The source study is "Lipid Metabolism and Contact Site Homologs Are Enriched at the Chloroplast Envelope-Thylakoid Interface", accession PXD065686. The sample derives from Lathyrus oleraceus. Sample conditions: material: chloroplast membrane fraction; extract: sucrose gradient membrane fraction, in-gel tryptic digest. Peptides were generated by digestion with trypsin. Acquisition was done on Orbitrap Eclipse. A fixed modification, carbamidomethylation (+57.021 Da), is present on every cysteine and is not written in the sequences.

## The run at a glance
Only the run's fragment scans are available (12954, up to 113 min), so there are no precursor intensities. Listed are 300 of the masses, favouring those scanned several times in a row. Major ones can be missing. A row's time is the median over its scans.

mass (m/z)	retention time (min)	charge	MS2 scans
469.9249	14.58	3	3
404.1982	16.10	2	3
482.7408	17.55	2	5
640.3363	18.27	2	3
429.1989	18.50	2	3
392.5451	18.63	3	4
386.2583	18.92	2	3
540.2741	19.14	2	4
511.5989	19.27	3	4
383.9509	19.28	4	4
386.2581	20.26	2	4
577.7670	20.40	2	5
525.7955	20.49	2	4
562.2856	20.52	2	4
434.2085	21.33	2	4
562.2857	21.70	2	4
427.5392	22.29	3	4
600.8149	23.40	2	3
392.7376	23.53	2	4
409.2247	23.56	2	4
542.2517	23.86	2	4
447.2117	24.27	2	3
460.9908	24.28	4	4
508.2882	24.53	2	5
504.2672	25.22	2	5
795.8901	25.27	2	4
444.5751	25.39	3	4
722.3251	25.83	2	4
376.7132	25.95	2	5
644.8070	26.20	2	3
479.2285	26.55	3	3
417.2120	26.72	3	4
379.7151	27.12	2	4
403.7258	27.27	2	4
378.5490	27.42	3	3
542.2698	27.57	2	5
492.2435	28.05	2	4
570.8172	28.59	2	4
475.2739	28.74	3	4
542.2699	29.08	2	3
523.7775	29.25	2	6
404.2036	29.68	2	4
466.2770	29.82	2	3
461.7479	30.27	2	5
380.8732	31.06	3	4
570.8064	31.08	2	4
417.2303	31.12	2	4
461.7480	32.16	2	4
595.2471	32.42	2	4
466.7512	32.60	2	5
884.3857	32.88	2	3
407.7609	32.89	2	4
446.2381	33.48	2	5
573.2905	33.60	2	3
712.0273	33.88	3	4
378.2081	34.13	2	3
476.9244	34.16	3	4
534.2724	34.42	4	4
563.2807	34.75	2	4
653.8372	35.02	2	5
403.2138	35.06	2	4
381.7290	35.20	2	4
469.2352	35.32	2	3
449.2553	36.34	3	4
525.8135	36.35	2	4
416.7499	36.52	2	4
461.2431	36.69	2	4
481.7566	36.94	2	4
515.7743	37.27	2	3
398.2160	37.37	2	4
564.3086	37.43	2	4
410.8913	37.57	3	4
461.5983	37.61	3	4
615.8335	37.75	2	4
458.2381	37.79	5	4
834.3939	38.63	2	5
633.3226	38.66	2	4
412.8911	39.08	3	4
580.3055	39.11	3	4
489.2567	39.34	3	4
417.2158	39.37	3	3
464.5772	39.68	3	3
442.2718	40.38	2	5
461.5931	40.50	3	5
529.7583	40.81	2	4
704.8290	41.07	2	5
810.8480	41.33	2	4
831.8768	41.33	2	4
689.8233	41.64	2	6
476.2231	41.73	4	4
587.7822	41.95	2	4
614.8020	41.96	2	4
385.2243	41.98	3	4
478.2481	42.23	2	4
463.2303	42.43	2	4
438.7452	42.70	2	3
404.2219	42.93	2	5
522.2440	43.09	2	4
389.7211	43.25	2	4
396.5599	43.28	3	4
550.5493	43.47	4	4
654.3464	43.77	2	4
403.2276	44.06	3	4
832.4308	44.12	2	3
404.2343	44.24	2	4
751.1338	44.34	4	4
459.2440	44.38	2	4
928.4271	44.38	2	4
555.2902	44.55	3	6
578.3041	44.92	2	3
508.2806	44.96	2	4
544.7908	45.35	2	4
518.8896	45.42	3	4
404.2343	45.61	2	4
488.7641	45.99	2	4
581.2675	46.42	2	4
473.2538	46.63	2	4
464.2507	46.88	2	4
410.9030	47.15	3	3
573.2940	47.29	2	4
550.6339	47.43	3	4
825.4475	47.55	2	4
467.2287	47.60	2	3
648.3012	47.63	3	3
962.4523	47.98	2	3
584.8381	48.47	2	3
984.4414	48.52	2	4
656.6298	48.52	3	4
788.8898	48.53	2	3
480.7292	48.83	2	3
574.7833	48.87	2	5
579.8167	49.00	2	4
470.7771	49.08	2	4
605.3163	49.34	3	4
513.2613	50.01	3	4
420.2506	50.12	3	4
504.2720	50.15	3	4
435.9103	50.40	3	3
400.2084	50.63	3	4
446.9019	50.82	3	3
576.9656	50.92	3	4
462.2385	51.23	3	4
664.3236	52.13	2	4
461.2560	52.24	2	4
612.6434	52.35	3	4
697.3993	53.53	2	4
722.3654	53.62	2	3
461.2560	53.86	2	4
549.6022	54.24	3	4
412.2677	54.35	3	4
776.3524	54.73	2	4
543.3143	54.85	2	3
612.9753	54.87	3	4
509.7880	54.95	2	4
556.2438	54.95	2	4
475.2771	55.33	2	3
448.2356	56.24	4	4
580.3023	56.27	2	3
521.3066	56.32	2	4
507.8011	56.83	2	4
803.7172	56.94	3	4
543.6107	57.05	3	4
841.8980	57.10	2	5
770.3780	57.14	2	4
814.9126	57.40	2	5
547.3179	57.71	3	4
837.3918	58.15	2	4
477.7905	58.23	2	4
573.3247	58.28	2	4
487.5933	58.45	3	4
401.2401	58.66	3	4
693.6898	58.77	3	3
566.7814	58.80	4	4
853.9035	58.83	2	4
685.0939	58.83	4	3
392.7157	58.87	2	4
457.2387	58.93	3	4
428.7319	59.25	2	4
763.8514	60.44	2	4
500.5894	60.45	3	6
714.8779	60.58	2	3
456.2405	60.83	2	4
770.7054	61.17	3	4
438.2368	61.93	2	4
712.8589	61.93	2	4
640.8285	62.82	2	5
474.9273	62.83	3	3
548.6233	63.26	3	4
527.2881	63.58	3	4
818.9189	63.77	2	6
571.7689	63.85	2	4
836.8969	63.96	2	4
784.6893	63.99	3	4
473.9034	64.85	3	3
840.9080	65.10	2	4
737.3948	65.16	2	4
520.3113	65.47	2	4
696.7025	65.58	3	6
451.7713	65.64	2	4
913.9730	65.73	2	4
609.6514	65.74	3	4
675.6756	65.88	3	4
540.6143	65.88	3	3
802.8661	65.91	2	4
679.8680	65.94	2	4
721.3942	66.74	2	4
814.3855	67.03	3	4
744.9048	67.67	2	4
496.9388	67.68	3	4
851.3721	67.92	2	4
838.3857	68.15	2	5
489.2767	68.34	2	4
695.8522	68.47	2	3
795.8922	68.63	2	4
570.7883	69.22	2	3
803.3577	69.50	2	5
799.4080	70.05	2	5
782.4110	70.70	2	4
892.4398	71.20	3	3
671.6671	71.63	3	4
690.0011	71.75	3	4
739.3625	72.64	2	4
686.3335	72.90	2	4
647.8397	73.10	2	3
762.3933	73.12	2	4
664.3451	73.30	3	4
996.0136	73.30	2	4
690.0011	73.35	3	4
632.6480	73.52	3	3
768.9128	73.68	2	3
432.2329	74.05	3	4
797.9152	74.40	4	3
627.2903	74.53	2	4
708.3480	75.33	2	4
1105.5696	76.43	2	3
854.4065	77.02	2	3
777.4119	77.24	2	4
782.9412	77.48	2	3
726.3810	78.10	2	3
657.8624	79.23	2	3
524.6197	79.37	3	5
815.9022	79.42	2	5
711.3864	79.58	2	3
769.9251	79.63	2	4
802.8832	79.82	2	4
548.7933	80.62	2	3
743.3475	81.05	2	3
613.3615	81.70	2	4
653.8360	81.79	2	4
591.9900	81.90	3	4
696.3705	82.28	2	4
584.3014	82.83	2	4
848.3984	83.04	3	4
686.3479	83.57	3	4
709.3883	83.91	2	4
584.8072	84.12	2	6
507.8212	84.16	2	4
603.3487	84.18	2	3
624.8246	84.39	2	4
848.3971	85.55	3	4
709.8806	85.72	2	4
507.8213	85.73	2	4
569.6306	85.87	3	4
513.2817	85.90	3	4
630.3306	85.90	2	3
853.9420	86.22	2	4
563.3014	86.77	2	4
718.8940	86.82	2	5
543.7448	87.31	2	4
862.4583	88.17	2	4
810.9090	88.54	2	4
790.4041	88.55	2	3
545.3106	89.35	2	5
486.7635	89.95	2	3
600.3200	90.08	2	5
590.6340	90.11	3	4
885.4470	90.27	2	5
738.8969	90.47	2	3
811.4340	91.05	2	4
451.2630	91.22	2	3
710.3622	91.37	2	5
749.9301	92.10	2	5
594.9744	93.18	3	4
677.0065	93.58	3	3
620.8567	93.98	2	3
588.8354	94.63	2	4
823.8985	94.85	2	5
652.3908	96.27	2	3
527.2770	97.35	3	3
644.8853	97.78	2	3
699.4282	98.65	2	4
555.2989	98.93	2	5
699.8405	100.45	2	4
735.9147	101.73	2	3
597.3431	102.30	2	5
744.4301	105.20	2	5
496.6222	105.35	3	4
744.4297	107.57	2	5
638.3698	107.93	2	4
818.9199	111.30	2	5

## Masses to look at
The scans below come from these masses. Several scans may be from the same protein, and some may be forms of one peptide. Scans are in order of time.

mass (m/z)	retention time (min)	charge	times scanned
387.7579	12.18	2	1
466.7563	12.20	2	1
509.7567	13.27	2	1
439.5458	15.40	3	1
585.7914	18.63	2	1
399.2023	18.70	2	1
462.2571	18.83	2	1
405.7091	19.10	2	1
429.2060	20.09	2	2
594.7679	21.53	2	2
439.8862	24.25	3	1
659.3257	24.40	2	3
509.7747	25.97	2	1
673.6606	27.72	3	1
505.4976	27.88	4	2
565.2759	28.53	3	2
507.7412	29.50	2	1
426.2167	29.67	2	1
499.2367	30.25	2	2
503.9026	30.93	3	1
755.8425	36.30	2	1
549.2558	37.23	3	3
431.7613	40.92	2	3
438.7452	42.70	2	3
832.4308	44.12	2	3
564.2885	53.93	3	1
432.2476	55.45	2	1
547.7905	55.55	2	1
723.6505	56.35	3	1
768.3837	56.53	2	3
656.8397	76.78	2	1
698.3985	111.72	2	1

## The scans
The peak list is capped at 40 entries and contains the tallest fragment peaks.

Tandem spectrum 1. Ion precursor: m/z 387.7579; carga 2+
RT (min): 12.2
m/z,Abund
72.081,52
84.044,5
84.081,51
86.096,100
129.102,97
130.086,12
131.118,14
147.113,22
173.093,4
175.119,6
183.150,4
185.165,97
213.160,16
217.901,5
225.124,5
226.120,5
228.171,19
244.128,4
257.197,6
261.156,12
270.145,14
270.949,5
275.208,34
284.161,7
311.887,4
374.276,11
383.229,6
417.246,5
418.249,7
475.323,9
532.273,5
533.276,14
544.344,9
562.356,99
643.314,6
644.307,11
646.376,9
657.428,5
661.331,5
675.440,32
Peptide call: VLSTVKK
Est. probability: 0.98
Source protein: AIG1-type G domain-containing protein (KIW84_071688, A0A9D4VKW4)
What each peak is: {"147.11": "y1", "275.21": "y2", "374.28": "y3", "475.32": "y4", "562.36": "y5", "675.44": "y6", "213.16": "b2", "129.10": "y1-H2O", "130.09": "y1-NH3", "257.20": "y2-H2O", "544.34": "y5-H2O", "657.43": "y6-H2O", "383.23": "b4-H2O", "185.17": "a2", "228.17": "int. VK", "72.08": "imm. V", "84.08": "imm. K-NH3", "86.10": "imm. L/I"}

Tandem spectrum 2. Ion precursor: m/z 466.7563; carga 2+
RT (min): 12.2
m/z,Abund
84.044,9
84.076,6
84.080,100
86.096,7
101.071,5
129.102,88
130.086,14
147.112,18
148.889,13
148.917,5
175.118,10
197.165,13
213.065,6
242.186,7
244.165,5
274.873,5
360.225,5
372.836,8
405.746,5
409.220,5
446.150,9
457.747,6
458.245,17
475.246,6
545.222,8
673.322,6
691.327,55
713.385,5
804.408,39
Peptide call: KLSEDNVK
Est. probability: 0.99
Source protein: Ribosome-recycling factor, chloroplastic (KIW84_061683, A0A9D4W348)
What each peak is: {"147.11": "y1", "360.23": "y3", "475.25": "y4", "691.33": "y6", "804.41": "y7", "242.19": "b2", "129.10": "y1-H2O", "130.09": "y1-NH3", "673.32": "y6-H2O", "457.75": "p-H2O++", "458.25": "p-NH3++", "446.15": "int. SEDN", "84.04": "imm. E-H2O", "84.08": "imm. K-NH3", "86.10": "imm. L/I"}

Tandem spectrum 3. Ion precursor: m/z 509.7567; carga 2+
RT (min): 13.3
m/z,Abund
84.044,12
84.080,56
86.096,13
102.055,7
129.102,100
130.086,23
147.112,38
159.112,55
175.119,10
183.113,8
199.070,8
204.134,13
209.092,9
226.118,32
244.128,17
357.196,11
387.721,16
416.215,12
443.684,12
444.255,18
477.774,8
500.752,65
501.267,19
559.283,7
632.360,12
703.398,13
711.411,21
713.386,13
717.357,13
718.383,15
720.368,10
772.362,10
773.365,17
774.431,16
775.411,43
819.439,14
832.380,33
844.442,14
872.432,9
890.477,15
Peptide call: EDAADKLEK
Est. probability: 0.99
Source protein: ArsA/GET3 Anion-transporting ATPase-like domain-containing protein (KIW84_064933, A0A9D4WDL9)
What each peak is: {"147.11": "y1", "632.36": "y5", "703.40": "y6", "774.43": "y7", "387.72": "y7++", "129.10": "y1-H2O", "130.09": "y1-NH3", "872.43": "y8-NH3", "102.06": "a1", "500.75": "p-H2O++", "84.04": "imm. E-H2O", "84.08": "imm. K-NH3", "86.10": "imm. L/I"}

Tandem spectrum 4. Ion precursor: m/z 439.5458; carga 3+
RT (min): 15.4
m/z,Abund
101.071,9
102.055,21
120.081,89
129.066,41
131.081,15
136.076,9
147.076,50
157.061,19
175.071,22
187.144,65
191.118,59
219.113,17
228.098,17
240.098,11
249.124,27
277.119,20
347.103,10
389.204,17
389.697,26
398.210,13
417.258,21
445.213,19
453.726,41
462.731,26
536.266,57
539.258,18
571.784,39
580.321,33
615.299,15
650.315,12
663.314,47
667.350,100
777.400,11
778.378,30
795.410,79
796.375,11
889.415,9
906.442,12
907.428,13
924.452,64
Peptide call: SSAFEQSYNRK
Est. probability: 0.99
Source protein: AIG1-type G domain-containing protein (KIW84_071688, A0A9D4VKW4)
What each peak is: {"417.26": "y3", "580.32": "y4", "667.35": "y5", "795.41": "y6", "398.21": "y6++", "924.45": "y7", "462.73": "y7++", "536.27": "y8++", "571.78": "y9++", "615.30": "y10++", "175.07": "b2", "777.40": "y6-H2O", "778.38": "y6-NH3", "389.20": "y6-H2O++", "389.70": "y6-NH3++", "906.44": "y7-H2O", "907.43": "y7-NH3", "453.73": "y7-H2O++", "157.06": "b2-H2O", "228.10": "b3-H2O", "147.08": "a2", "191.12": "int. AF-CO", "219.11": "int. AF", "249.12": "int. FE-CO", "277.12": "int. FE", "101.07": "imm. Q", "102.06": "imm. E", "120.08": "imm. F", "136.08": "imm. Y"}

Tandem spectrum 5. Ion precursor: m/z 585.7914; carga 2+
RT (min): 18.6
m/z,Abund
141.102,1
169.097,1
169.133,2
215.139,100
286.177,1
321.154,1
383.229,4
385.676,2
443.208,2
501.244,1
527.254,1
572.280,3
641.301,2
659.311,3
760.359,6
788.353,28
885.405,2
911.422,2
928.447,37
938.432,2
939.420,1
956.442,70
Peptide call: RGGETASEPAPV
Est. probability: 0.99
Source protein: Large ribosomal subunit protein uL15c (RPL15, P31165)
What each peak is: {"215.14": "y2", "286.18": "y3", "383.23": "y4", "501.24": "b5", "572.28": "b6", "659.31": "b7", "788.35": "b8", "885.41": "b9", "443.21": "b9++", "956.44": "b10", "527.25": "b11++", "641.30": "b7-H2O", "321.15": "b7-H2O++", "385.68": "b8-H2O++", "938.43": "b10-H2O", "939.42": "b10-NH3", "760.36": "a8", "928.45": "a10", "141.10": "int. PA-CO", "169.10": "int. PA"}

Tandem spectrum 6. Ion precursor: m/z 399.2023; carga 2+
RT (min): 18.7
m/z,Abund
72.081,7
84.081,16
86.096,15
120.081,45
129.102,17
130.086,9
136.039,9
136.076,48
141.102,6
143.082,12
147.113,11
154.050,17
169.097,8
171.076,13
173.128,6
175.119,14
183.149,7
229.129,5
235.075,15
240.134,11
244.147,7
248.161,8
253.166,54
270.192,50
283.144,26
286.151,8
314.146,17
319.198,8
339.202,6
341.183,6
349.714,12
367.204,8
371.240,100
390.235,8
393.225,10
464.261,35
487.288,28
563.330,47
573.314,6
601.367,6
Peptide call: SM[+15.9949]VAFAR
Est. probability: 0.99
Source protein: 2-isopropylmalate synthase (KIW84_066511, A0A9D5ABN5)
What each peak is: {"175.12": "y1", "393.23": "y3", "464.26": "y4", "563.33": "y5", "235.08": "b2", "229.13": "y2-NH3", "171.08": "b2-CH4SO", "341.18": "b4-CH4SO", "367.20": "p-CH4SO++", "72.08": "imm. V", "120.08": "imm. F"}

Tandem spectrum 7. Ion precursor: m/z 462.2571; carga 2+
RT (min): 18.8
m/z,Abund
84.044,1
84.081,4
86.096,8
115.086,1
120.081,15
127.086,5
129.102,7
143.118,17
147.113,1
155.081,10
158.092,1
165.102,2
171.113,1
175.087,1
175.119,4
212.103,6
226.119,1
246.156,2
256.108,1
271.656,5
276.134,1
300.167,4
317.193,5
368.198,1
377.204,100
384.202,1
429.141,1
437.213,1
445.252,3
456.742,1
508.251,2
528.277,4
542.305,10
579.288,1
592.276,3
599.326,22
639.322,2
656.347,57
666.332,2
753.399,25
Peptide call: GLPGGPQAAR
Est. probability: 0.99
Source protein: Protein PLASTID REDOX INSENSITIVE 2, chloroplastic (KIW84_043780, A0A9D4XG83)
What each peak is: {"175.12": "y1", "246.16": "y2", "317.19": "y3", "445.25": "y4", "542.31": "y5", "271.66": "y5++", "599.33": "y6", "300.17": "y6++", "656.35": "y7", "753.40": "y8", "377.20": "y8++", "171.11": "b2", "158.09": "y1-NH3", "639.32": "y7-NH3", "143.12": "a2", "127.09": "int. PG-CO", "155.08": "int. PG", "212.10": "int. PGG", "226.12": "int. PQ", "437.21": "int. PGGPQ", "508.25": "int. PGGPQA", "84.04": "imm. Q-NH3", "86.10": "imm. L/I"}

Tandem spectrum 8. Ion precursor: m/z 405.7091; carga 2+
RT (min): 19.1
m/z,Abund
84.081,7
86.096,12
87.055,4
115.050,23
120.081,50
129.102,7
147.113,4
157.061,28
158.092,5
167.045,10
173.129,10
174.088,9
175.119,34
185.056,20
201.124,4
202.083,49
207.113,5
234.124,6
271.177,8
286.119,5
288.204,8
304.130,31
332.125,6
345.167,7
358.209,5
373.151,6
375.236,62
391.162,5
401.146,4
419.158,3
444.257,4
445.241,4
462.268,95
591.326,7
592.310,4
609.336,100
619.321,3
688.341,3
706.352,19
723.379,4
Peptide call: SNFSSIR
Est. probability: 0.99
Source protein: Ribosome-recycling factor, chloroplastic (KIW84_061683, A0A9D4W348)
What each peak is: {"175.12": "y1", "288.20": "y2", "375.24": "y3", "462.27": "y4", "609.34": "y5", "723.38": "y6", "202.08": "b2", "158.09": "y1-NH3", "271.18": "y2-NH3", "358.21": "y3-NH3", "444.26": "y4-H2O", "445.24": "y4-NH3", "591.33": "y5-H2O", "592.31": "y5-NH3", "706.35": "y6-NH3", "185.06": "b2-NH3", "332.13": "b3-NH3", "419.16": "b4-NH3", "174.09": "a2", "173.13": "int. SI-CO", "201.12": "int. SI", "86.10": "imm. L/I", "87.06": "imm. N", "120.08": "imm. F"}

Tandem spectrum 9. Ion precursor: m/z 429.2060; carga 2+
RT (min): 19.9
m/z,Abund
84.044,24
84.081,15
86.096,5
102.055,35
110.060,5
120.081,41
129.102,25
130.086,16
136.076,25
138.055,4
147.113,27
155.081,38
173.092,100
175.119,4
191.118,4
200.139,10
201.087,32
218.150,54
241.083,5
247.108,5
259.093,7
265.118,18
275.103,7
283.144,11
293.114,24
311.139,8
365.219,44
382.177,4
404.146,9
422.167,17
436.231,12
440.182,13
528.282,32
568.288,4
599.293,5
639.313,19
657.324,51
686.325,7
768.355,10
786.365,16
Peptide call: AEEYFAK
Est. probability: 0.99
Source protein: Large ribosomal subunit protein uL15c (RPL15, P31165)
What each peak is: {"147.11": "y1", "218.15": "y2", "365.22": "y3", "528.28": "y4", "657.32": "y5", "786.37": "y6", "201.09": "b2", "129.10": "y1-H2O", "130.09": "y1-NH3", "200.14": "y2-H2O", "639.31": "y5-H2O", "768.36": "y6-H2O", "173.09": "a2", "241.08": "int. EE-H2O", "259.09": "int. EE", "265.12": "int. EY-CO", "275.10": "int. EY-H2O", "283.14": "int. YF-CO", "293.11": "int. EY", "311.14": "int. YF", "382.18": "int. YFA", "440.18": "int. EYF", "84.04": "imm. E-H2O", "84.08": "imm. K-NH3", "102.06": "imm. E", "120.08": "imm. F", "136.08": "imm. Y"}

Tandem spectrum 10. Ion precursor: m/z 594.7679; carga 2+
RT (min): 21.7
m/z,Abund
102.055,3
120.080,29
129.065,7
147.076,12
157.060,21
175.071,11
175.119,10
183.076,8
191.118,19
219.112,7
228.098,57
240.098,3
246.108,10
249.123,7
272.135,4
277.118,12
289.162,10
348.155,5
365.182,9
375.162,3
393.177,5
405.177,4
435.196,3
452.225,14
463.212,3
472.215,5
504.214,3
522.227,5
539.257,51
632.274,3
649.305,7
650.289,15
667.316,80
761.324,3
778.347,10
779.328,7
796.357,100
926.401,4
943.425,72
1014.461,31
Relative to scan 4, this peptide measures about 128.09 Da lighter. The peaks in common include scan 4's b2. Moved by the same mass: that scan's y3 to 289.16 (y2 here), y4 to 452.23 (y3 here), y5 to 539.26 (y4 here), y6 to 667.32 (y5 here), y7 to 796.36 (y6 here).
Peptide call: SSAFEQSYNR
Est. probability: 0.99
Source protein: AIG1-type G domain-containing protein (KIW84_071688, A0A9D4VKW4)
What each peak is: {"175.12": "y1", "289.16": "y2", "452.23": "y3", "539.26": "y4", "667.32": "y5", "796.36": "y6", "943.43": "y7", "472.22": "y7++", "1014.46": "y8", "175.07": "b2", "246.11": "b3", "393.18": "b4", "272.14": "y2-NH3", "435.20": "y3-NH3", "649.31": "y5-H2O", "778.35": "y6-H2O", "779.33": "y6-NH3", "926.40": "y7-NH3", "463.21": "y7-H2O++", "157.06": "b2-H2O", "228.10": "b3-H2O", "375.16": "b4-H2O", "147.08": "a2", "365.18": "a4", "191.12": "int. AF-CO", "219.11": "int. AF", "249.12": "int. FE-CO", "277.12": "int. FE", "348.16": "int. AFE", "405.18": "int. FEQ", "102.06": "imm. E", "120.08": "imm. F"}

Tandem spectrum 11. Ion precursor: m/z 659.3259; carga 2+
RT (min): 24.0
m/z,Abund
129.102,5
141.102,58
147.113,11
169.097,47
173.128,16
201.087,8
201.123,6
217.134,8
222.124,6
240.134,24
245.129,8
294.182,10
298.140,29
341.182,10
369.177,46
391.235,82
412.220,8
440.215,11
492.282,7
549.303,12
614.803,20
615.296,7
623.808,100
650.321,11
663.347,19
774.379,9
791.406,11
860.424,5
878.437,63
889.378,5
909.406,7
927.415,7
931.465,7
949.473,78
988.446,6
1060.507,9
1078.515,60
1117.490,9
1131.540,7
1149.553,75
Peptide call: APAEASQNGTPFK
Est. probability: 0.99
Source protein: Protein TIC 40, chloroplastic (TIC40, Q8GT66)
What each peak is: {"147.11": "y1", "294.18": "y2", "391.24": "y3", "492.28": "y4", "549.30": "y5", "663.35": "y6", "791.41": "y7", "878.44": "y8", "949.47": "y9", "1078.52": "y10", "1149.55": "y11", "623.81": "y12++", "169.10": "b2", "240.13": "b3", "369.18": "b4", "440.22": "b5", "927.42": "b10", "129.10": "y1-H2O", "774.38": "y7-NH3", "860.42": "y8-H2O", "931.47": "y9-H2O", "1060.51": "y10-H2O", "1131.54": "y11-H2O", "614.80": "y12-H2O++", "615.30": "y12-NH3++", "222.12": "b3-H2O", "909.41": "b10-H2O", "141.10": "a2", "341.18": "a4", "412.22": "a5", "650.32": "p-H2O++", "201.09": "int. AE", "217.13": "int. PF-CO", "245.13": "int. PF", "298.14": "int. PAE"}

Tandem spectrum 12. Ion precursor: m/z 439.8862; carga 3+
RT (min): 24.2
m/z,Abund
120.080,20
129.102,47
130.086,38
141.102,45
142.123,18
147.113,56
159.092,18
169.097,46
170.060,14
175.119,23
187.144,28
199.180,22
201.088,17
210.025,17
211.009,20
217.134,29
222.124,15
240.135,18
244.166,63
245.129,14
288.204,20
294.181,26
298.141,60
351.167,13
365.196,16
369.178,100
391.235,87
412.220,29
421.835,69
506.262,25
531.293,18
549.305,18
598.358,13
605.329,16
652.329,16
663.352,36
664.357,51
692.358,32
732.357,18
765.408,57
The same neutral mass as scan 11, at another charge and at about the same time. Recurring here: scan 11's b2, b3, b4, y1, y2, y3, y5 and y6.
Peptide call: APAEASQNGTPFK
Est. probability: 0.99
Source protein: Protein TIC 40, chloroplastic (TIC40, Q8GT66)
What each peak is: {"147.11": "y1", "294.18": "y2", "391.24": "y3", "549.31": "y5", "663.35": "y6", "169.10": "b2", "240.14": "b3", "369.18": "b4", "129.10": "y1-H2O", "130.09": "y1-NH3", "531.29": "y5-H2O", "222.12": "b3-H2O", "351.17": "b4-H2O", "141.10": "a2", "201.09": "int. AE", "217.13": "int. PF-CO", "245.13": "int. PF", "298.14": "int. PAE", "120.08": "imm. F"}

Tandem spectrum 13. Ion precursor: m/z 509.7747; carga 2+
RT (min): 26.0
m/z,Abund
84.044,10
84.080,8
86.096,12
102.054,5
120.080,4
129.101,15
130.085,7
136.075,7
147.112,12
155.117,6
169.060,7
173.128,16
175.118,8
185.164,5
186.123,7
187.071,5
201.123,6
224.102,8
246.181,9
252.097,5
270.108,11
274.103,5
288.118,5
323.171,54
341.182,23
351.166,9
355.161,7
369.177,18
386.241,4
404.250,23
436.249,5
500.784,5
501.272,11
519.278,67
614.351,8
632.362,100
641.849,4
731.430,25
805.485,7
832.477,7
Peptide call: EGTVIDGTVK
Est. probability: 0.99
Source protein: S1 motif domain-containing protein (KIW84_065128, A0A9D4WEK3)
What each peak is: {"147.11": "y1", "246.18": "y2", "404.25": "y4", "519.28": "y5", "632.36": "y6", "731.43": "y7", "832.48": "y8", "187.07": "b2", "288.12": "b3", "129.10": "y1-H2O", "130.09": "y1-NH3", "386.24": "y4-H2O", "501.27": "y5-H2O", "614.35": "y6-H2O", "436.25": "y9-H2O++", "169.06": "b2-H2O", "270.11": "b3-H2O", "369.18": "b4-H2O", "102.05": "a1", "173.13": "int. TV-CO", "201.12": "int. TV", "274.10": "int. DGT", "84.04": "imm. E-H2O", "84.08": "imm. K-NH3", "86.10": "imm. L/I"}

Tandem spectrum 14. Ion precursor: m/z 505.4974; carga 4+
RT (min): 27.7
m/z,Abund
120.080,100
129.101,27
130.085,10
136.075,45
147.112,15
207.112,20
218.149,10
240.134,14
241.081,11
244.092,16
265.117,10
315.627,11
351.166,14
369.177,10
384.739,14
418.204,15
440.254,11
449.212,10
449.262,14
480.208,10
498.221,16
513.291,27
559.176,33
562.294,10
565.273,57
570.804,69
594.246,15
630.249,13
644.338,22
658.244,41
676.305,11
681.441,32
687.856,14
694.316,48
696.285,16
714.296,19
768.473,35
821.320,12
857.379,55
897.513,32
Peptide call: EKEEESFDQESPRPIAK
Est. probability: 0.99
Source protein: AIG1-type G domain-containing protein (KIW84_071688, A0A9D4VKW4)
What each peak is: {"147.11": "y1", "218.15": "y2", "681.44": "y6", "768.47": "y7", "384.74": "y7++", "897.51": "y8", "449.26": "y8++", "513.29": "y9++", "570.80": "y10++", "644.34": "y11++", "687.86": "y12++", "129.10": "y1-H2O", "130.09": "y1-NH3", "440.25": "y8-H2O++", "562.29": "y10-NH3++", "240.13": "b2-H2O", "369.18": "b3-H2O", "498.22": "b4-H2O", "714.30": "b6-H2O", "244.09": "int. DQ", "120.08": "imm. F"}

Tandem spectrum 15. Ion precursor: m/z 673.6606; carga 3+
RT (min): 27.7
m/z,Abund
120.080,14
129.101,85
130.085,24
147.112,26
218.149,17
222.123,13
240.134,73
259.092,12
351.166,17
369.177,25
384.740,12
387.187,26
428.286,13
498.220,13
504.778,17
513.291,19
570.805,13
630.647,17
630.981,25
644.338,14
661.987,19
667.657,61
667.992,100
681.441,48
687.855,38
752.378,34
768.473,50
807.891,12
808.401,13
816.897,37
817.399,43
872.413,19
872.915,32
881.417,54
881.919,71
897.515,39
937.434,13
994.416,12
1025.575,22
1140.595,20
Same neutral mass as scan 14, at another charge and at about the same time. The peaks in common include that scan's y6, y7, y7++, y8, y9++, y10++, y11++ and y12++.
Peptide call: EKEEESFDQESPRPIAK
Est. probability: 0.99
Source protein: AIG1-type G domain-containing protein (KIW84_071688, A0A9D4VKW4)
What each peak is: {"147.11": "y1", "218.15": "y2", "428.29": "y4", "681.44": "y6", "768.47": "y7", "384.74": "y7++", "897.52": "y8", "1025.58": "y9", "513.29": "y9++", "1140.60": "y10", "570.81": "y10++", "644.34": "y11++", "687.86": "y12++", "752.38": "y13++", "816.90": "y14++", "881.42": "y15++", "630.65": "y16+++", "387.19": "b3", "129.10": "y1-H2O", "130.09": "y1-NH3", "504.78": "y9-NH3++", "807.89": "y14-H2O++", "872.41": "y15-H2O++", "240.13": "b2-H2O", "369.18": "b3-H2O", "498.22": "b4-H2O", "667.66": "p-H2O+++", "259.09": "int. EE", "120.08": "imm. F", "630.98": "y16+++ 13C", "667.99": "p-H2O+++ 13C", "817.40": "y14++ 13C", "872.92": "y15-H2O++ 13C", "881.92": "y15++ 13C"}

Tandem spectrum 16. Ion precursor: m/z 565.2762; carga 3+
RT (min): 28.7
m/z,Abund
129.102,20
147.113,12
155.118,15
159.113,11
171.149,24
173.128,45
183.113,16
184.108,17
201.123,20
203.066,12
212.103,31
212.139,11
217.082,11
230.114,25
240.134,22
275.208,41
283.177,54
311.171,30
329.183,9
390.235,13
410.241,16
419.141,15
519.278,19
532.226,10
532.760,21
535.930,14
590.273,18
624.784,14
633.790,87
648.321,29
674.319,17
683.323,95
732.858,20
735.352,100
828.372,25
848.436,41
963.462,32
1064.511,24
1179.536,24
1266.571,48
Peptide call: AGTVVSDTDLSEEDKK
Est. probability: 0.99
Source protein: AIG1-type G domain-containing protein (KIW84_071688, A0A9D4VKW4)
What each peak is: {"147.11": "y1", "275.21": "y2", "390.24": "y3", "519.28": "y4", "648.32": "y5", "735.35": "y6", "848.44": "y7", "963.46": "y8", "1064.51": "y9", "532.76": "y9++", "1179.54": "y10", "590.27": "y10++", "1266.57": "y11", "633.79": "y11++", "683.32": "y12++", "732.86": "y13++", "230.11": "b3", "329.18": "b4", "129.10": "y1-H2O", "624.78": "y11-H2O++", "674.32": "y12-H2O++", "212.10": "b3-H2O", "311.17": "b4-H2O", "410.24": "b5-H2O", "828.37": "b9-H2O", "173.13": "int. TV-CO", "183.11": "int. TV-H2O", "201.12": "int. TV", "203.07": "int. SD", "217.08": "int. DT", "419.14": "int. SDTD"}

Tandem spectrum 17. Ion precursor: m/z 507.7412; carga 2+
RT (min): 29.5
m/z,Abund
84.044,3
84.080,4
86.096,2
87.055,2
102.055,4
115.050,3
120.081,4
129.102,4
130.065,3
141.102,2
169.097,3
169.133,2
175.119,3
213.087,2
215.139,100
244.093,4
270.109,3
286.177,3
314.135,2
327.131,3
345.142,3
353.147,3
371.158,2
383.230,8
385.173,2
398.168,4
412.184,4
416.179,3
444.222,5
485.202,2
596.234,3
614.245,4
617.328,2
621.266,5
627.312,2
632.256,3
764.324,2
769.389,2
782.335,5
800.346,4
Relative to scan 5, this peptide measures about 156.10 Da lighter. The peaks in common include scan 5's y2, y3 and y4. Moved by the same mass: scan 5's b5 to 345.14 (b4 here), b6 to 416.18 (b5 here), b8 to 632.26 (b7 here), b10 to 800.35 (b9 here).
Peptide call: GGETASEPAPV
Est. probability: 0.99
Source protein: Large ribosomal subunit protein uL15c (RPL15, P31165)
What each peak is: {"215.14": "y2", "286.18": "y3", "383.23": "y4", "115.05": "b2", "244.09": "b3", "345.14": "b4", "416.18": "b5", "632.26": "b7", "800.35": "b9", "327.13": "b4-H2O", "398.17": "b5-H2O", "485.20": "b6-H2O", "614.25": "b7-H2O", "782.34": "b9-H2O", "87.06": "a2", "141.10": "int. PA-CO", "169.10": "int. PA", "314.14": "int. SEP", "385.17": "int. ASEP", "84.04": "imm. E-H2O", "102.06": "imm. E"}

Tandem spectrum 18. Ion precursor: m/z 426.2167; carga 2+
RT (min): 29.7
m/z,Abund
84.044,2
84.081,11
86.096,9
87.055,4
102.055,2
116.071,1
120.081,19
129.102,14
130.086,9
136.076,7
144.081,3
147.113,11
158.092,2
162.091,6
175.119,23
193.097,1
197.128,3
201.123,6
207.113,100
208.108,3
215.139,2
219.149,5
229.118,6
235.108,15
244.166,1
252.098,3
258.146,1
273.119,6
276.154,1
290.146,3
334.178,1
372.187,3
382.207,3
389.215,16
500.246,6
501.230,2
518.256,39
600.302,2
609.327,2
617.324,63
Peptide call: SFVEVDR
Est. probability: 0.99
Source protein: ATP synthase gamma chain, chloroplastic (KIW84_054941, A0A9D5AJ54)
What each peak is: {"175.12": "y1", "290.15": "y2", "389.22": "y3", "518.26": "y4", "617.32": "y5", "235.11": "b2", "334.18": "b3", "158.09": "y1-NH3", "273.12": "y2-NH3", "372.19": "y3-NH3", "500.25": "y4-H2O", "501.23": "y4-NH3", "600.30": "y5-NH3", "207.11": "a2", "201.12": "int. VE-CO", "229.12": "int. VE", "84.04": "imm. E-H2O", "102.06": "imm. E", "120.08": "imm. F"}

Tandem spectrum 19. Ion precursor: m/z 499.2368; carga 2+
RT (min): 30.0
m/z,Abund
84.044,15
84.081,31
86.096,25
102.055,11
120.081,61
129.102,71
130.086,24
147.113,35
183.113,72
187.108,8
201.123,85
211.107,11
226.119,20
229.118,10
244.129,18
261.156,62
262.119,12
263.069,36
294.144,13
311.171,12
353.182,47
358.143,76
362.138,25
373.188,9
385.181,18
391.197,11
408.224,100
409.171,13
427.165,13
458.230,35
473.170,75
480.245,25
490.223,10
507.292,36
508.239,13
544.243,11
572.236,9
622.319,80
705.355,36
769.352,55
Peptide call: EVM[+15.9949]DVFNK
Est. probability: 0.99
Source protein: Protein TIC 40, chloroplastic (TIC40, Q8GT66)
What each peak is: {"147.11": "y1", "261.16": "y2", "408.22": "y3", "507.29": "y4", "622.32": "y5", "769.35": "y6", "385.18": "y6++", "229.12": "b2", "129.10": "y1-H2O", "130.09": "y1-NH3", "244.13": "y2-NH3", "391.20": "y3-NH3", "705.36": "y6-CH4SO", "353.18": "y6-CH4SO++", "211.11": "b2-H2O", "358.14": "b3-H2O", "473.17": "b4-H2O", "572.24": "b5-H2O", "102.06": "a1", "201.12": "a2", "262.12": "int. FN", "263.07": "int. M[+15.9949]D", "362.14": "int. VM[+15.9949]D", "84.04": "imm. E-H2O", "84.08": "imm. K-NH3", "120.08": "imm. F"}

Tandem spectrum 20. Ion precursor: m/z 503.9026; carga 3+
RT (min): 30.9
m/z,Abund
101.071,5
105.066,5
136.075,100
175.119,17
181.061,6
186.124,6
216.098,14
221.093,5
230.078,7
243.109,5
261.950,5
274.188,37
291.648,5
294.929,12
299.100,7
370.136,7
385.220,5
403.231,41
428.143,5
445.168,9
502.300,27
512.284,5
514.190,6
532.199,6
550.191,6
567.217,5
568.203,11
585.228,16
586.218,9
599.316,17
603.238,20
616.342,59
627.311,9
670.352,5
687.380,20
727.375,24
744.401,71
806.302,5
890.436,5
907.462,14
Peptide call: SQNDSAYGANVEVR
Est. probability: 0.99
Source protein: AIG1-type G domain-containing protein (KIW84_071688, A0A9D4VKW4)
What each peak is: {"175.12": "y1", "274.19": "y2", "403.23": "y3", "502.30": "y4", "616.34": "y5", "687.38": "y6", "744.40": "y7", "907.46": "y8", "216.10": "b2", "445.17": "b4", "532.20": "b5", "603.24": "b6", "385.22": "y3-H2O", "599.32": "y5-NH3", "670.35": "y6-NH3", "727.38": "y7-NH3", "890.44": "y8-NH3", "428.14": "b4-NH3", "514.19": "b5-H2O", "585.23": "b6-H2O", "806.30": "b8-NH3", "221.09": "int. YG", "230.08": "int. ND", "243.11": "int. QN", "101.07": "imm. Q", "136.08": "imm. Y"}

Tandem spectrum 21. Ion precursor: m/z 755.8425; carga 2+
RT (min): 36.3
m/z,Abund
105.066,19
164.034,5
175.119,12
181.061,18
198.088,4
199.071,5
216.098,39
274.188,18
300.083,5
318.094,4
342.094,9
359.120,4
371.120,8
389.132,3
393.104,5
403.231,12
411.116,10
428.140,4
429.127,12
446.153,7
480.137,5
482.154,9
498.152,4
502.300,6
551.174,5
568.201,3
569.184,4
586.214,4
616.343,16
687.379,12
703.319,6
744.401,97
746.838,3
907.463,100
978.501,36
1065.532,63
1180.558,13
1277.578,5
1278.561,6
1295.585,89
Relative to scan 20, the neutral mass is about 0.98 Da heavier. Shared peaks include scan 20's y1, y2, y3, y4, y5, y6, y7 and y8. Moved by the same mass: scan 20's b4 to 446.15.
Peptide call: SQN[+0.9840]DSAYGANVEVR
Est. probability: 0.99
Source protein: AIG1-type G domain-containing protein (KIW84_071688, A0A9D4VKW4)
What each peak is: {"175.12": "y1", "274.19": "y2", "403.23": "y3", "502.30": "y4", "616.34": "y5", "687.38": "y6", "744.40": "y7", "907.46": "y8", "978.50": "y9", "1065.53": "y10", "1180.56": "y11", "1295.59": "y12", "216.10": "b2", "446.15": "b4", "1277.58": "y12-H2O", "1278.56": "y12-NH3", "703.32": "y13-H2O++", "198.09": "b2-H2O", "199.07": "b2-NH3", "428.14": "b4-H2O", "429.13": "b4-NH3", "586.21": "b6-H2O", "746.84": "p-H2O++", "300.08": "int. N[+0.9840]DS-H2O", "318.09": "int. N[+0.9840]DS", "359.12": "int. QN[+0.9840]D", "389.13": "int. N[+0.9840]DSA"}

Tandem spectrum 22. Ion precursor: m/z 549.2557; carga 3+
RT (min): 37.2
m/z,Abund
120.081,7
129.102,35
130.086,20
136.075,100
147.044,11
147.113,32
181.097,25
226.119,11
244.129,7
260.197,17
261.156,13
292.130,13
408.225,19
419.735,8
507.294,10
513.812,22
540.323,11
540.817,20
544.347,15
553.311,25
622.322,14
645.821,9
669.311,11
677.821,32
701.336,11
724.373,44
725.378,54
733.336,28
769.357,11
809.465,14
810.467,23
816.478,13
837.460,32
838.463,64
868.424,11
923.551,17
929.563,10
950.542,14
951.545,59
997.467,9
Relative to scan 19, this peptide measures about 648.29 Da heavier. Recurring here: that scan's y1, y2, y3, y4, y5 and y6.
Peptide call: YQNDKEVM[+15.9949]DVFNK
Est. probability: 0.99
Source protein: Protein TIC 40, chloroplastic (TIC40, Q8GT66)
What each peak is: {"147.11": "y1", "261.16": "y2", "408.23": "y3", "507.29": "y4", "622.32": "y5", "769.36": "y6", "868.42": "y7", "997.47": "y8", "677.82": "y11++", "292.13": "b2", "129.10": "y1-H2O", "130.09": "y1-NH3", "244.13": "y2-NH3", "645.82": "y11-CH4SO++", "669.31": "y11-NH3++", "733.34": "y12-NH3++", "120.08": "imm. F", "136.08": "imm. Y"}
Probably mixed in: RAPIDGNLLK [z=2] - y2 260.20, y5 544.35, b5 553.31, b7 724.37, b8 837.46, b9 950.54

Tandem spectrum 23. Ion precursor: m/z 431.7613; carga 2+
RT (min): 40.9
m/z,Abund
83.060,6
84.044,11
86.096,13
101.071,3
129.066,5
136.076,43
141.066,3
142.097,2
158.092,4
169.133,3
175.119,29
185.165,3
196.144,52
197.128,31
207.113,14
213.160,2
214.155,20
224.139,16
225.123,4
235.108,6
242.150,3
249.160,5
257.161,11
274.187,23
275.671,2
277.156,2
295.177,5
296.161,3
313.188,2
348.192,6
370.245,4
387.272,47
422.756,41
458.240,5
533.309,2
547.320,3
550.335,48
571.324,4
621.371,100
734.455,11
Peptide call: QLAYIVR
Est. probability: 0.99
Source protein: AIG1-type G domain-containing protein (KIW84_071688, A0A9D4VKW4)
What each peak is: {"175.12": "y1", "274.19": "y2", "387.27": "y3", "550.34": "y4", "275.67": "y4++", "621.37": "y5", "734.46": "y6", "242.15": "b2", "313.19": "b3", "158.09": "y1-NH3", "257.16": "y2-NH3", "370.25": "y3-NH3", "533.31": "y4-NH3", "224.14": "b2-H2O", "225.12": "b2-NH3", "295.18": "b3-H2O", "296.16": "b3-NH3", "458.24": "b4-H2O", "571.32": "b5-H2O", "101.07": "a1", "214.16": "a2", "422.76": "p-H2O++", "185.17": "int. IV-CO", "207.11": "int. AY-CO", "213.16": "int. IV", "235.11": "int. AY", "249.16": "int. YI-CO", "277.16": "int. YI", "348.19": "int. LAY", "84.04": "imm. Q-NH3", "86.10": "imm. L/I", "136.08": "imm. Y"}

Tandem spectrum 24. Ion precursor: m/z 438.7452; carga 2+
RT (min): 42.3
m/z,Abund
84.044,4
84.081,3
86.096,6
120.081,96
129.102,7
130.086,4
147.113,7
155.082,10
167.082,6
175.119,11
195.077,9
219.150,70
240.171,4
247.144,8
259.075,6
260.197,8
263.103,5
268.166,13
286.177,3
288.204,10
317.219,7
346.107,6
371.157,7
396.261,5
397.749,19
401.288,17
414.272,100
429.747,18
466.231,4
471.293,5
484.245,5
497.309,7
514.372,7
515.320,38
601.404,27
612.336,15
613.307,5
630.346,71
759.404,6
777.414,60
Peptide call: VFDTPGLK
Est. probability: 0.99
Source protein: AIG1-type G domain-containing protein (KIW84_071688, A0A9D4VKW4)
What each peak is: {"147.11": "y1", "260.20": "y2", "317.22": "y3", "414.27": "y4", "515.32": "y5", "630.35": "y6", "777.41": "y7", "247.14": "b2", "129.10": "y1-H2O", "130.09": "y1-NH3", "396.26": "y4-H2O", "497.31": "y5-H2O", "612.34": "y6-H2O", "759.40": "y7-H2O", "219.15": "a2", "155.08": "int. PG", "263.10": "int. FD", "268.17": "int. PGL", "371.16": "int. DTPG", "84.08": "imm. K-NH3", "86.10": "imm. L/I", "120.08": "imm. F"}

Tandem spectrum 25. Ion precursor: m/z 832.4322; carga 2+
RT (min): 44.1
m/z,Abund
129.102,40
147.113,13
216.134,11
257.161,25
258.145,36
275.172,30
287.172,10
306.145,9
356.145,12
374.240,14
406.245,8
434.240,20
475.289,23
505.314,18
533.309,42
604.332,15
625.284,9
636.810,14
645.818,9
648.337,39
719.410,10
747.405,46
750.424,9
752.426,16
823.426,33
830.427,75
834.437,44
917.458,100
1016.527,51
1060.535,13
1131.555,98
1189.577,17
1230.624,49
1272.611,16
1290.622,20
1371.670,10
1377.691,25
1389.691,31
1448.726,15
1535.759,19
Peptide call: KSAFVDVSPEETVQK
Est. probability: 0.99
Source protein: Protein TIC 40, chloroplastic (TIC40, Q8GT66)
What each peak is: {"147.11": "y1", "275.17": "y2", "374.24": "y3", "475.29": "y4", "604.33": "y5", "830.43": "y7", "917.46": "y8", "1016.53": "y9", "1131.56": "y10", "1230.62": "y11", "1377.69": "y12", "1448.73": "y13", "1535.76": "y14", "216.13": "b2", "287.17": "b3", "434.24": "b4", "533.31": "b5", "648.34": "b6", "747.41": "b7", "834.44": "b8", "1060.54": "b10", "1189.58": "b11", "1290.62": "b12", "645.82": "b12++", "1389.69": "b13", "129.10": "y1-H2O", "257.16": "y2-H2O", "258.15": "y2-NH3", "1272.61": "b12-H2O", "636.81": "b12-H2O++", "1371.67": "b13-H2O", "406.25": "a4", "505.31": "a5", "719.41": "a7", "823.43": "p-H2O++", "306.15": "int. SAF", "356.15": "int. PEE"}

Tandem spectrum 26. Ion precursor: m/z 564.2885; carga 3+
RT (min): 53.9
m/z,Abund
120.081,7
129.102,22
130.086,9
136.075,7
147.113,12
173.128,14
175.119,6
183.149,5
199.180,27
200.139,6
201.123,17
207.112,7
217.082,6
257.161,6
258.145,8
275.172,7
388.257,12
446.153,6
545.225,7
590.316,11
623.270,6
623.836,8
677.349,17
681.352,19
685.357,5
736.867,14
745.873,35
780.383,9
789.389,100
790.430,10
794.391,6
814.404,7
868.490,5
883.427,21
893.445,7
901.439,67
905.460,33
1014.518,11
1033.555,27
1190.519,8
Peptide call: LSEDNVKDLSSDLQK
Est. probability: 0.99
Source protein: Ribosome-recycling factor, chloroplastic (KIW84_061683, A0A9D4W348)
What each peak is: {"147.11": "y1", "275.17": "y2", "388.26": "y3", "590.32": "y5", "677.35": "y6", "790.43": "y7", "905.46": "y8", "1033.56": "y9", "623.84": "y11++", "681.35": "y12++", "745.87": "y13++", "789.39": "y14++", "201.12": "b2", "1014.52": "b9", "129.10": "y1-H2O", "130.09": "y1-NH3", "257.16": "y2-H2O", "258.15": "y2-NH3", "736.87": "y13-H2O++", "780.38": "y14-H2O++", "173.13": "a2", "217.08": "int. SE", "446.15": "int. SEDN"}

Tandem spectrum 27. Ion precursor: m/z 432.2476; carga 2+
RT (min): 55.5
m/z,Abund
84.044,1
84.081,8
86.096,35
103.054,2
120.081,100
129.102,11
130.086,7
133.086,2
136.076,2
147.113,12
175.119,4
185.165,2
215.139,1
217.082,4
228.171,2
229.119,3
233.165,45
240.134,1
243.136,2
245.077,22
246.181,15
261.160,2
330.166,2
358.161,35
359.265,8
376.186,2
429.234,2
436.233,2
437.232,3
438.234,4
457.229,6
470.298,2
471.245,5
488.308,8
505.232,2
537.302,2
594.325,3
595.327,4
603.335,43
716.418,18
Peptide call: FIDELVK
Est. probability: 0.99
Source protein: Plasma membrane-associated cation-binding protein 1 (KIW84_014233, A0A9D5BM68)
What each peak is: {"147.11": "y1", "246.18": "y2", "359.27": "y3", "488.31": "y4", "603.34": "y5", "716.42": "y6", "261.16": "b2", "376.19": "b3", "505.23": "b4", "129.10": "y1-H2O", "130.09": "y1-NH3", "228.17": "y2-H2O", "470.30": "y4-H2O", "233.17": "a2", "215.14": "int. EL-CO", "217.08": "int. DE-CO", "229.12": "int. ID", "243.14": "int. EL", "245.08": "int. DE", "358.16": "int. IDE", "457.23": "int. DELV", "471.25": "int. IDEL", "84.04": "imm. E-H2O", "84.08": "imm. K-NH3", "86.10": "imm. L/I", "120.08": "imm. F"}

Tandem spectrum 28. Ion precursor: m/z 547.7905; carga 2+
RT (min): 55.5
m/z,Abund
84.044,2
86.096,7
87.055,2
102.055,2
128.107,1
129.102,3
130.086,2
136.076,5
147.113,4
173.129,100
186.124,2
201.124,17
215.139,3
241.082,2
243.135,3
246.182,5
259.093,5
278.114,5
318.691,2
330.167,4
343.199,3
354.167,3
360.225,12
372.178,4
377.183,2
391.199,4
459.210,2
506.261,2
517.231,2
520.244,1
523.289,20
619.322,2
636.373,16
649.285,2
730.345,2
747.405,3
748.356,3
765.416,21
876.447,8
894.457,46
Peptide call: SLEELYNVK
Est. probability: 0.99
Source protein: (S)-ureidoglycine aminohydrolase cupin domain-containing protein (KIW84_064325, A0A9D4W9W9)
What each peak is: {"147.11": "y1", "246.18": "y2", "360.23": "y3", "523.29": "y4", "636.37": "y5", "318.69": "y5++", "765.42": "y6", "894.46": "y7", "201.12": "b2", "330.17": "b3", "459.21": "b4", "129.10": "y1-H2O", "130.09": "y1-NH3", "343.20": "y3-NH3", "506.26": "y4-NH3", "747.41": "y6-H2O", "876.45": "y7-H2O", "173.13": "a2", "215.14": "int. LE-CO", "241.08": "int. EE-H2O", "243.14": "int. LE", "259.09": "int. EE", "278.11": "int. YN", "354.17": "int. LEE-H2O", "372.18": "int. LEE", "377.18": "int. YNV", "391.20": "int. LYN", "520.24": "int. ELYN", "84.04": "imm. E-H2O", "86.10": "imm. L/I", "87.06": "imm. N", "102.06": "imm. E", "136.08": "imm. Y"}

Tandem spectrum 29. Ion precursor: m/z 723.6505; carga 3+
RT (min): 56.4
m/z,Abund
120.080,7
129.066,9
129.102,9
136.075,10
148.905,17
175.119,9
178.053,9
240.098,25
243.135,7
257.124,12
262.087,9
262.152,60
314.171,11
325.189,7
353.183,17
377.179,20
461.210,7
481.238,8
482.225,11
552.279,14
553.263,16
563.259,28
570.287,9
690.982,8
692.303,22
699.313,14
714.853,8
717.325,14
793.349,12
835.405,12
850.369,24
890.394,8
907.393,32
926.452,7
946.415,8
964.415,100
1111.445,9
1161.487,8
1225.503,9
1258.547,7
Peptide call: QQLEAM[+15.9949]LNNM[+15.9949]GGGTEWDSR
Est. probability: 0.99
Source protein: Protein TIC 40, chloroplastic (TIC40, Q8GT66)
What each peak is: {"175.12": "y1", "262.15": "y2", "377.18": "y3", "563.26": "y4", "692.30": "y5", "793.35": "y6", "850.37": "y7", "907.39": "y8", "964.42": "y9", "1111.45": "y10", "1225.50": "y11", "257.12": "b2", "570.29": "b5", "717.33": "b6", "1161.49": "y11-CH4SO", "240.10": "b2-NH3", "353.18": "b3-NH3", "481.24": "b4-H2O", "482.23": "b4-NH3", "552.28": "b5-H2O", "553.26": "b5-NH3", "699.31": "b6-H2O", "926.45": "b8-H2O", "243.14": "int. LE", "262.09": "int. NM[+15.9949]", "314.17": "int. LEA", "461.21": "int. LEAM[+15.9949]"}

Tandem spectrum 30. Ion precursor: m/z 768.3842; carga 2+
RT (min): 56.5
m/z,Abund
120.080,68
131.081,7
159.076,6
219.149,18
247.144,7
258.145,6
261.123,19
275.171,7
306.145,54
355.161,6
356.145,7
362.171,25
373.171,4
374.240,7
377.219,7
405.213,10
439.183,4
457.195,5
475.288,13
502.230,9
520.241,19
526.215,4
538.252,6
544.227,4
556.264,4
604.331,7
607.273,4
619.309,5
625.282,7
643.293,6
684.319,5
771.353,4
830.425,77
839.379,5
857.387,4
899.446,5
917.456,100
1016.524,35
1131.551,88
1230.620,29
Against scan 25, the neutral mass is about 128.10 Da lighter. Shared peaks include that scan's y3, y4, y5, y7, y8, y9, y10 and y11. Moved by the same mass: that scan's b3 to 159.08 (b2 here), b4 to 306.15 (b3 here), b5 to 405.21 (b4 here), b6 to 520.24 (b5 here), b7 to 619.31 (b6 here).
Peptide call: SAFVDVSPEETVQK
Est. probability: 0.99
Source protein: Protein TIC 40, chloroplastic (TIC40, Q8GT66)
What each peak is: {"275.17": "y2", "374.24": "y3", "475.29": "y4", "604.33": "y5", "830.43": "y7", "917.46": "y8", "1016.52": "y9", "1131.55": "y10", "1230.62": "y11", "159.08": "b2", "306.15": "b3", "405.21": "b4", "520.24": "b5", "619.31": "b6", "258.15": "y2-NH3", "899.45": "y8-H2O", "502.23": "b5-H2O", "131.08": "a2", "377.22": "a4", "219.15": "int. FV-CO", "247.14": "int. FV", "356.15": "int. PEE", "362.17": "int. FVD", "457.20": "int. PEET", "556.26": "int. PEETV", "684.32": "int. PEETVQ", "120.08": "imm. F"}

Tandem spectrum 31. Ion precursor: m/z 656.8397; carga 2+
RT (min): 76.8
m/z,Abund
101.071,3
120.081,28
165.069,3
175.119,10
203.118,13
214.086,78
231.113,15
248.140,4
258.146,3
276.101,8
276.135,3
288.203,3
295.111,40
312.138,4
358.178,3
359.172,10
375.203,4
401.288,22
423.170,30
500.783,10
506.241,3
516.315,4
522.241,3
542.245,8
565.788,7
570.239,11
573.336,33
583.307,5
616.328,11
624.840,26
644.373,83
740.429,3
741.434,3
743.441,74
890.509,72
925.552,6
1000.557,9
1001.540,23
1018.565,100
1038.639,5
Peptide call: FM[+15.9949]QFVAGDLIR
Est. probability: 0.99
Source protein: (S)-ureidoglycine aminohydrolase cupin domain-containing protein (KIW84_064325, A0A9D4W9W9)
What each peak is: {"175.12": "y1", "288.20": "y2", "401.29": "y3", "516.32": "y4", "573.34": "y5", "644.37": "y6", "743.44": "y7", "890.51": "y8", "1018.57": "y9", "583.31": "y10++", "295.11": "b2", "423.17": "b3", "570.24": "b4", "1000.56": "y9-H2O", "1001.54": "y9-NH3", "500.78": "y9-H2O++", "231.11": "b2-CH4SO", "359.17": "b3-CH4SO", "506.24": "b4-CH4SO", "542.25": "a4", "624.84": "p-CH4SO++", "248.14": "int. QF-CO", "276.10": "int. M[+15.9949]Q", "276.14": "int. QF", "375.20": "int. QFV", "522.24": "int. M[+15.9949]QFV", "101.07": "imm. Q", "120.08": "imm. F"}

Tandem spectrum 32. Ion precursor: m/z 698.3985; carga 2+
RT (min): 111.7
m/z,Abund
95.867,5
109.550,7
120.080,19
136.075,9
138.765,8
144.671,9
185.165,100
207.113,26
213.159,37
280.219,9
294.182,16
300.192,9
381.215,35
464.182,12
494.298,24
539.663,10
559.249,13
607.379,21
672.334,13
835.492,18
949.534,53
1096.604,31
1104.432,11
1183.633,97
Peptide call: VLFSYLEVNALK
Est. probability: 0.35
Also possible: VLSFYLEVNALK 0.05
Two adjacent residues could be the other way round.
Source protein: Sacsin/Nov domain-containing protein (KIW84_063128, A0A9D4WAN3), if the peptide is right
What each peak is (first sequence): {"949.53": "y8", "1183.63": "y10", "213.16": "b2", "185.17": "a2", "120.08": "imm. F", "136.08": "imm. Y"}

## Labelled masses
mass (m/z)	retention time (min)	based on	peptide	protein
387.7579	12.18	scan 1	VLSTVKK	AIG1-type G domain-containing protein (A0A9D4VKW4)
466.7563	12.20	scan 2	KLSEDNVK	Ribosome-recycling factor, chloroplastic (A0A9D4W348)
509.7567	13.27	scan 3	EDAADKLEK	ArsA/GET3 Anion-transporting ATPase-like domain-containing protein (A0A9D4WDL9)
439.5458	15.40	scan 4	SSAFEQSYNRK	AIG1-type G domain-containing protein (A0A9D4VKW4)
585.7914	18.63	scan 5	RGGETASEPAPV	RPL15
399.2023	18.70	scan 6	SM[+15.9949]VAFAR	2-isopropylmalate synthase (A0A9D5ABN5)
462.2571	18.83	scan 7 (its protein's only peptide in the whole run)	GLPGGPQAAR	Protein PLASTID REDOX INSENSITIVE 2, chloroplastic (A0A9D4XG83) (rests on one peptide)
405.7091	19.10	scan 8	SNFSSIR	Ribosome-recycling factor, chloroplastic (A0A9D4W348)
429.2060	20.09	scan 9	AEEYFAK	RPL15
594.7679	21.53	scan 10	SSAFEQSYNR	AIG1-type G domain-containing protein (A0A9D4VKW4)
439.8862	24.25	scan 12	APAEASQNGTPFK	TIC40
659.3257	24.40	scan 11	APAEASQNGTPFK	TIC40
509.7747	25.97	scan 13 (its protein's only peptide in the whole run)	EGTVIDGTVK	S1 motif domain-containing protein (A0A9D4WEK3) (rests on one peptide)
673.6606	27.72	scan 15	EKEEESFDQESPRPIAK	AIG1-type G domain-containing protein (A0A9D4VKW4)
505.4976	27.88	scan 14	EKEEESFDQESPRPIAK	AIG1-type G domain-containing protein (A0A9D4VKW4)
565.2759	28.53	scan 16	AGTVVSDTDLSEEDKK	AIG1-type G domain-containing protein (A0A9D4VKW4)
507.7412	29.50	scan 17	GGETASEPAPV	RPL15
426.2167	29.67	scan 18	SFVEVDR	ATP synthase gamma chain, chloroplastic (A0A9D5AJ54)
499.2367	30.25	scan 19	EVM[+15.9949]DVFNK	TIC40
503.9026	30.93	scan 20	SQNDSAYGANVEVR	AIG1-type G domain-containing protein (A0A9D4VKW4)
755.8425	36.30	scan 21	SQN[+0.9840]DSAYGANVEVR	AIG1-type G domain-containing protein (A0A9D4VKW4)
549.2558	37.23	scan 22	YQNDKEVM[+15.9949]DVFNK	TIC40
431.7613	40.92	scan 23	QLAYIVR	AIG1-type G domain-containing protein (A0A9D4VKW4)
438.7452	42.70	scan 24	VFDTPGLK	AIG1-type G domain-containing protein (A0A9D4VKW4)
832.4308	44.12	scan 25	KSAFVDVSPEETVQK	TIC40
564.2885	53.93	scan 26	LSEDNVKDLSSDLQK	Ribosome-recycling factor, chloroplastic (A0A9D4W348)
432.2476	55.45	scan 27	FIDELVK	Plasma membrane-associated cation-binding protein 1 (A0A9D5BM68)
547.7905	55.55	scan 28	SLEELYNVK	(S)-ureidoglycine aminohydrolase cupin domain-containing protein (A0A9D4W9W9)
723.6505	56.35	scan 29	QQLEAM[+15.9949]LNNM[+15.9949]GGGTEWDSR	TIC40
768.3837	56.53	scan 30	SAFVDVSPEETVQK	TIC40
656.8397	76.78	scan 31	FM[+15.9949]QFVAGDLIR	(S)-ureidoglycine aminohydrolase cupin domain-containing protein (A0A9D4W9W9)
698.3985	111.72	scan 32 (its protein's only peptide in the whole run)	VLFSYLEVNALK (only a guess)	Sacsin/Nov domain-containing protein (A0A9D4WAN3), if the peptide is right (rests on one peptide)

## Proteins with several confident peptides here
- Scans 1, 4, 10, 14, 15, 16, 20, 21, 23 and 24: 8 peptides of AIG1-type G domain-containing protein (KIW84_071688, A0A9D4VKW4). These scans cover residues 59-75, 741-756, 878-903, 1298-1304 and 1357-1370 of its 1467 residues.
- Scans 2, 8 and 26: 3 peptides of Ribosome-recycling factor, chloroplastic (KIW84_061683, A0A9D4W348). These scans cover residues 104-110 and 229-244 of its 267 residues.
- Scans 5, 9 and 17: 3 peptides of Large ribosomal subunit protein uL15c (RPL15, P31165). These scans cover residues 239-245 and 247-258 of its 258 residues.
- Scans 11, 12, 19, 22, 25, 29 and 30: 6 peptides of Protein TIC 40, chloroplastic (TIC40, Q8GT66). These scans cover residues 223-237, 257-269, 329-347 and 412-424 of its 436 residues.
- Scans 28 and 31: 2 peptides of (S)-ureidoglycine aminohydrolase cupin domain-containing protein (KIW84_064325, A0A9D4W9W9). These scans cover residues 43-51 and 106-116 of its 143 residues.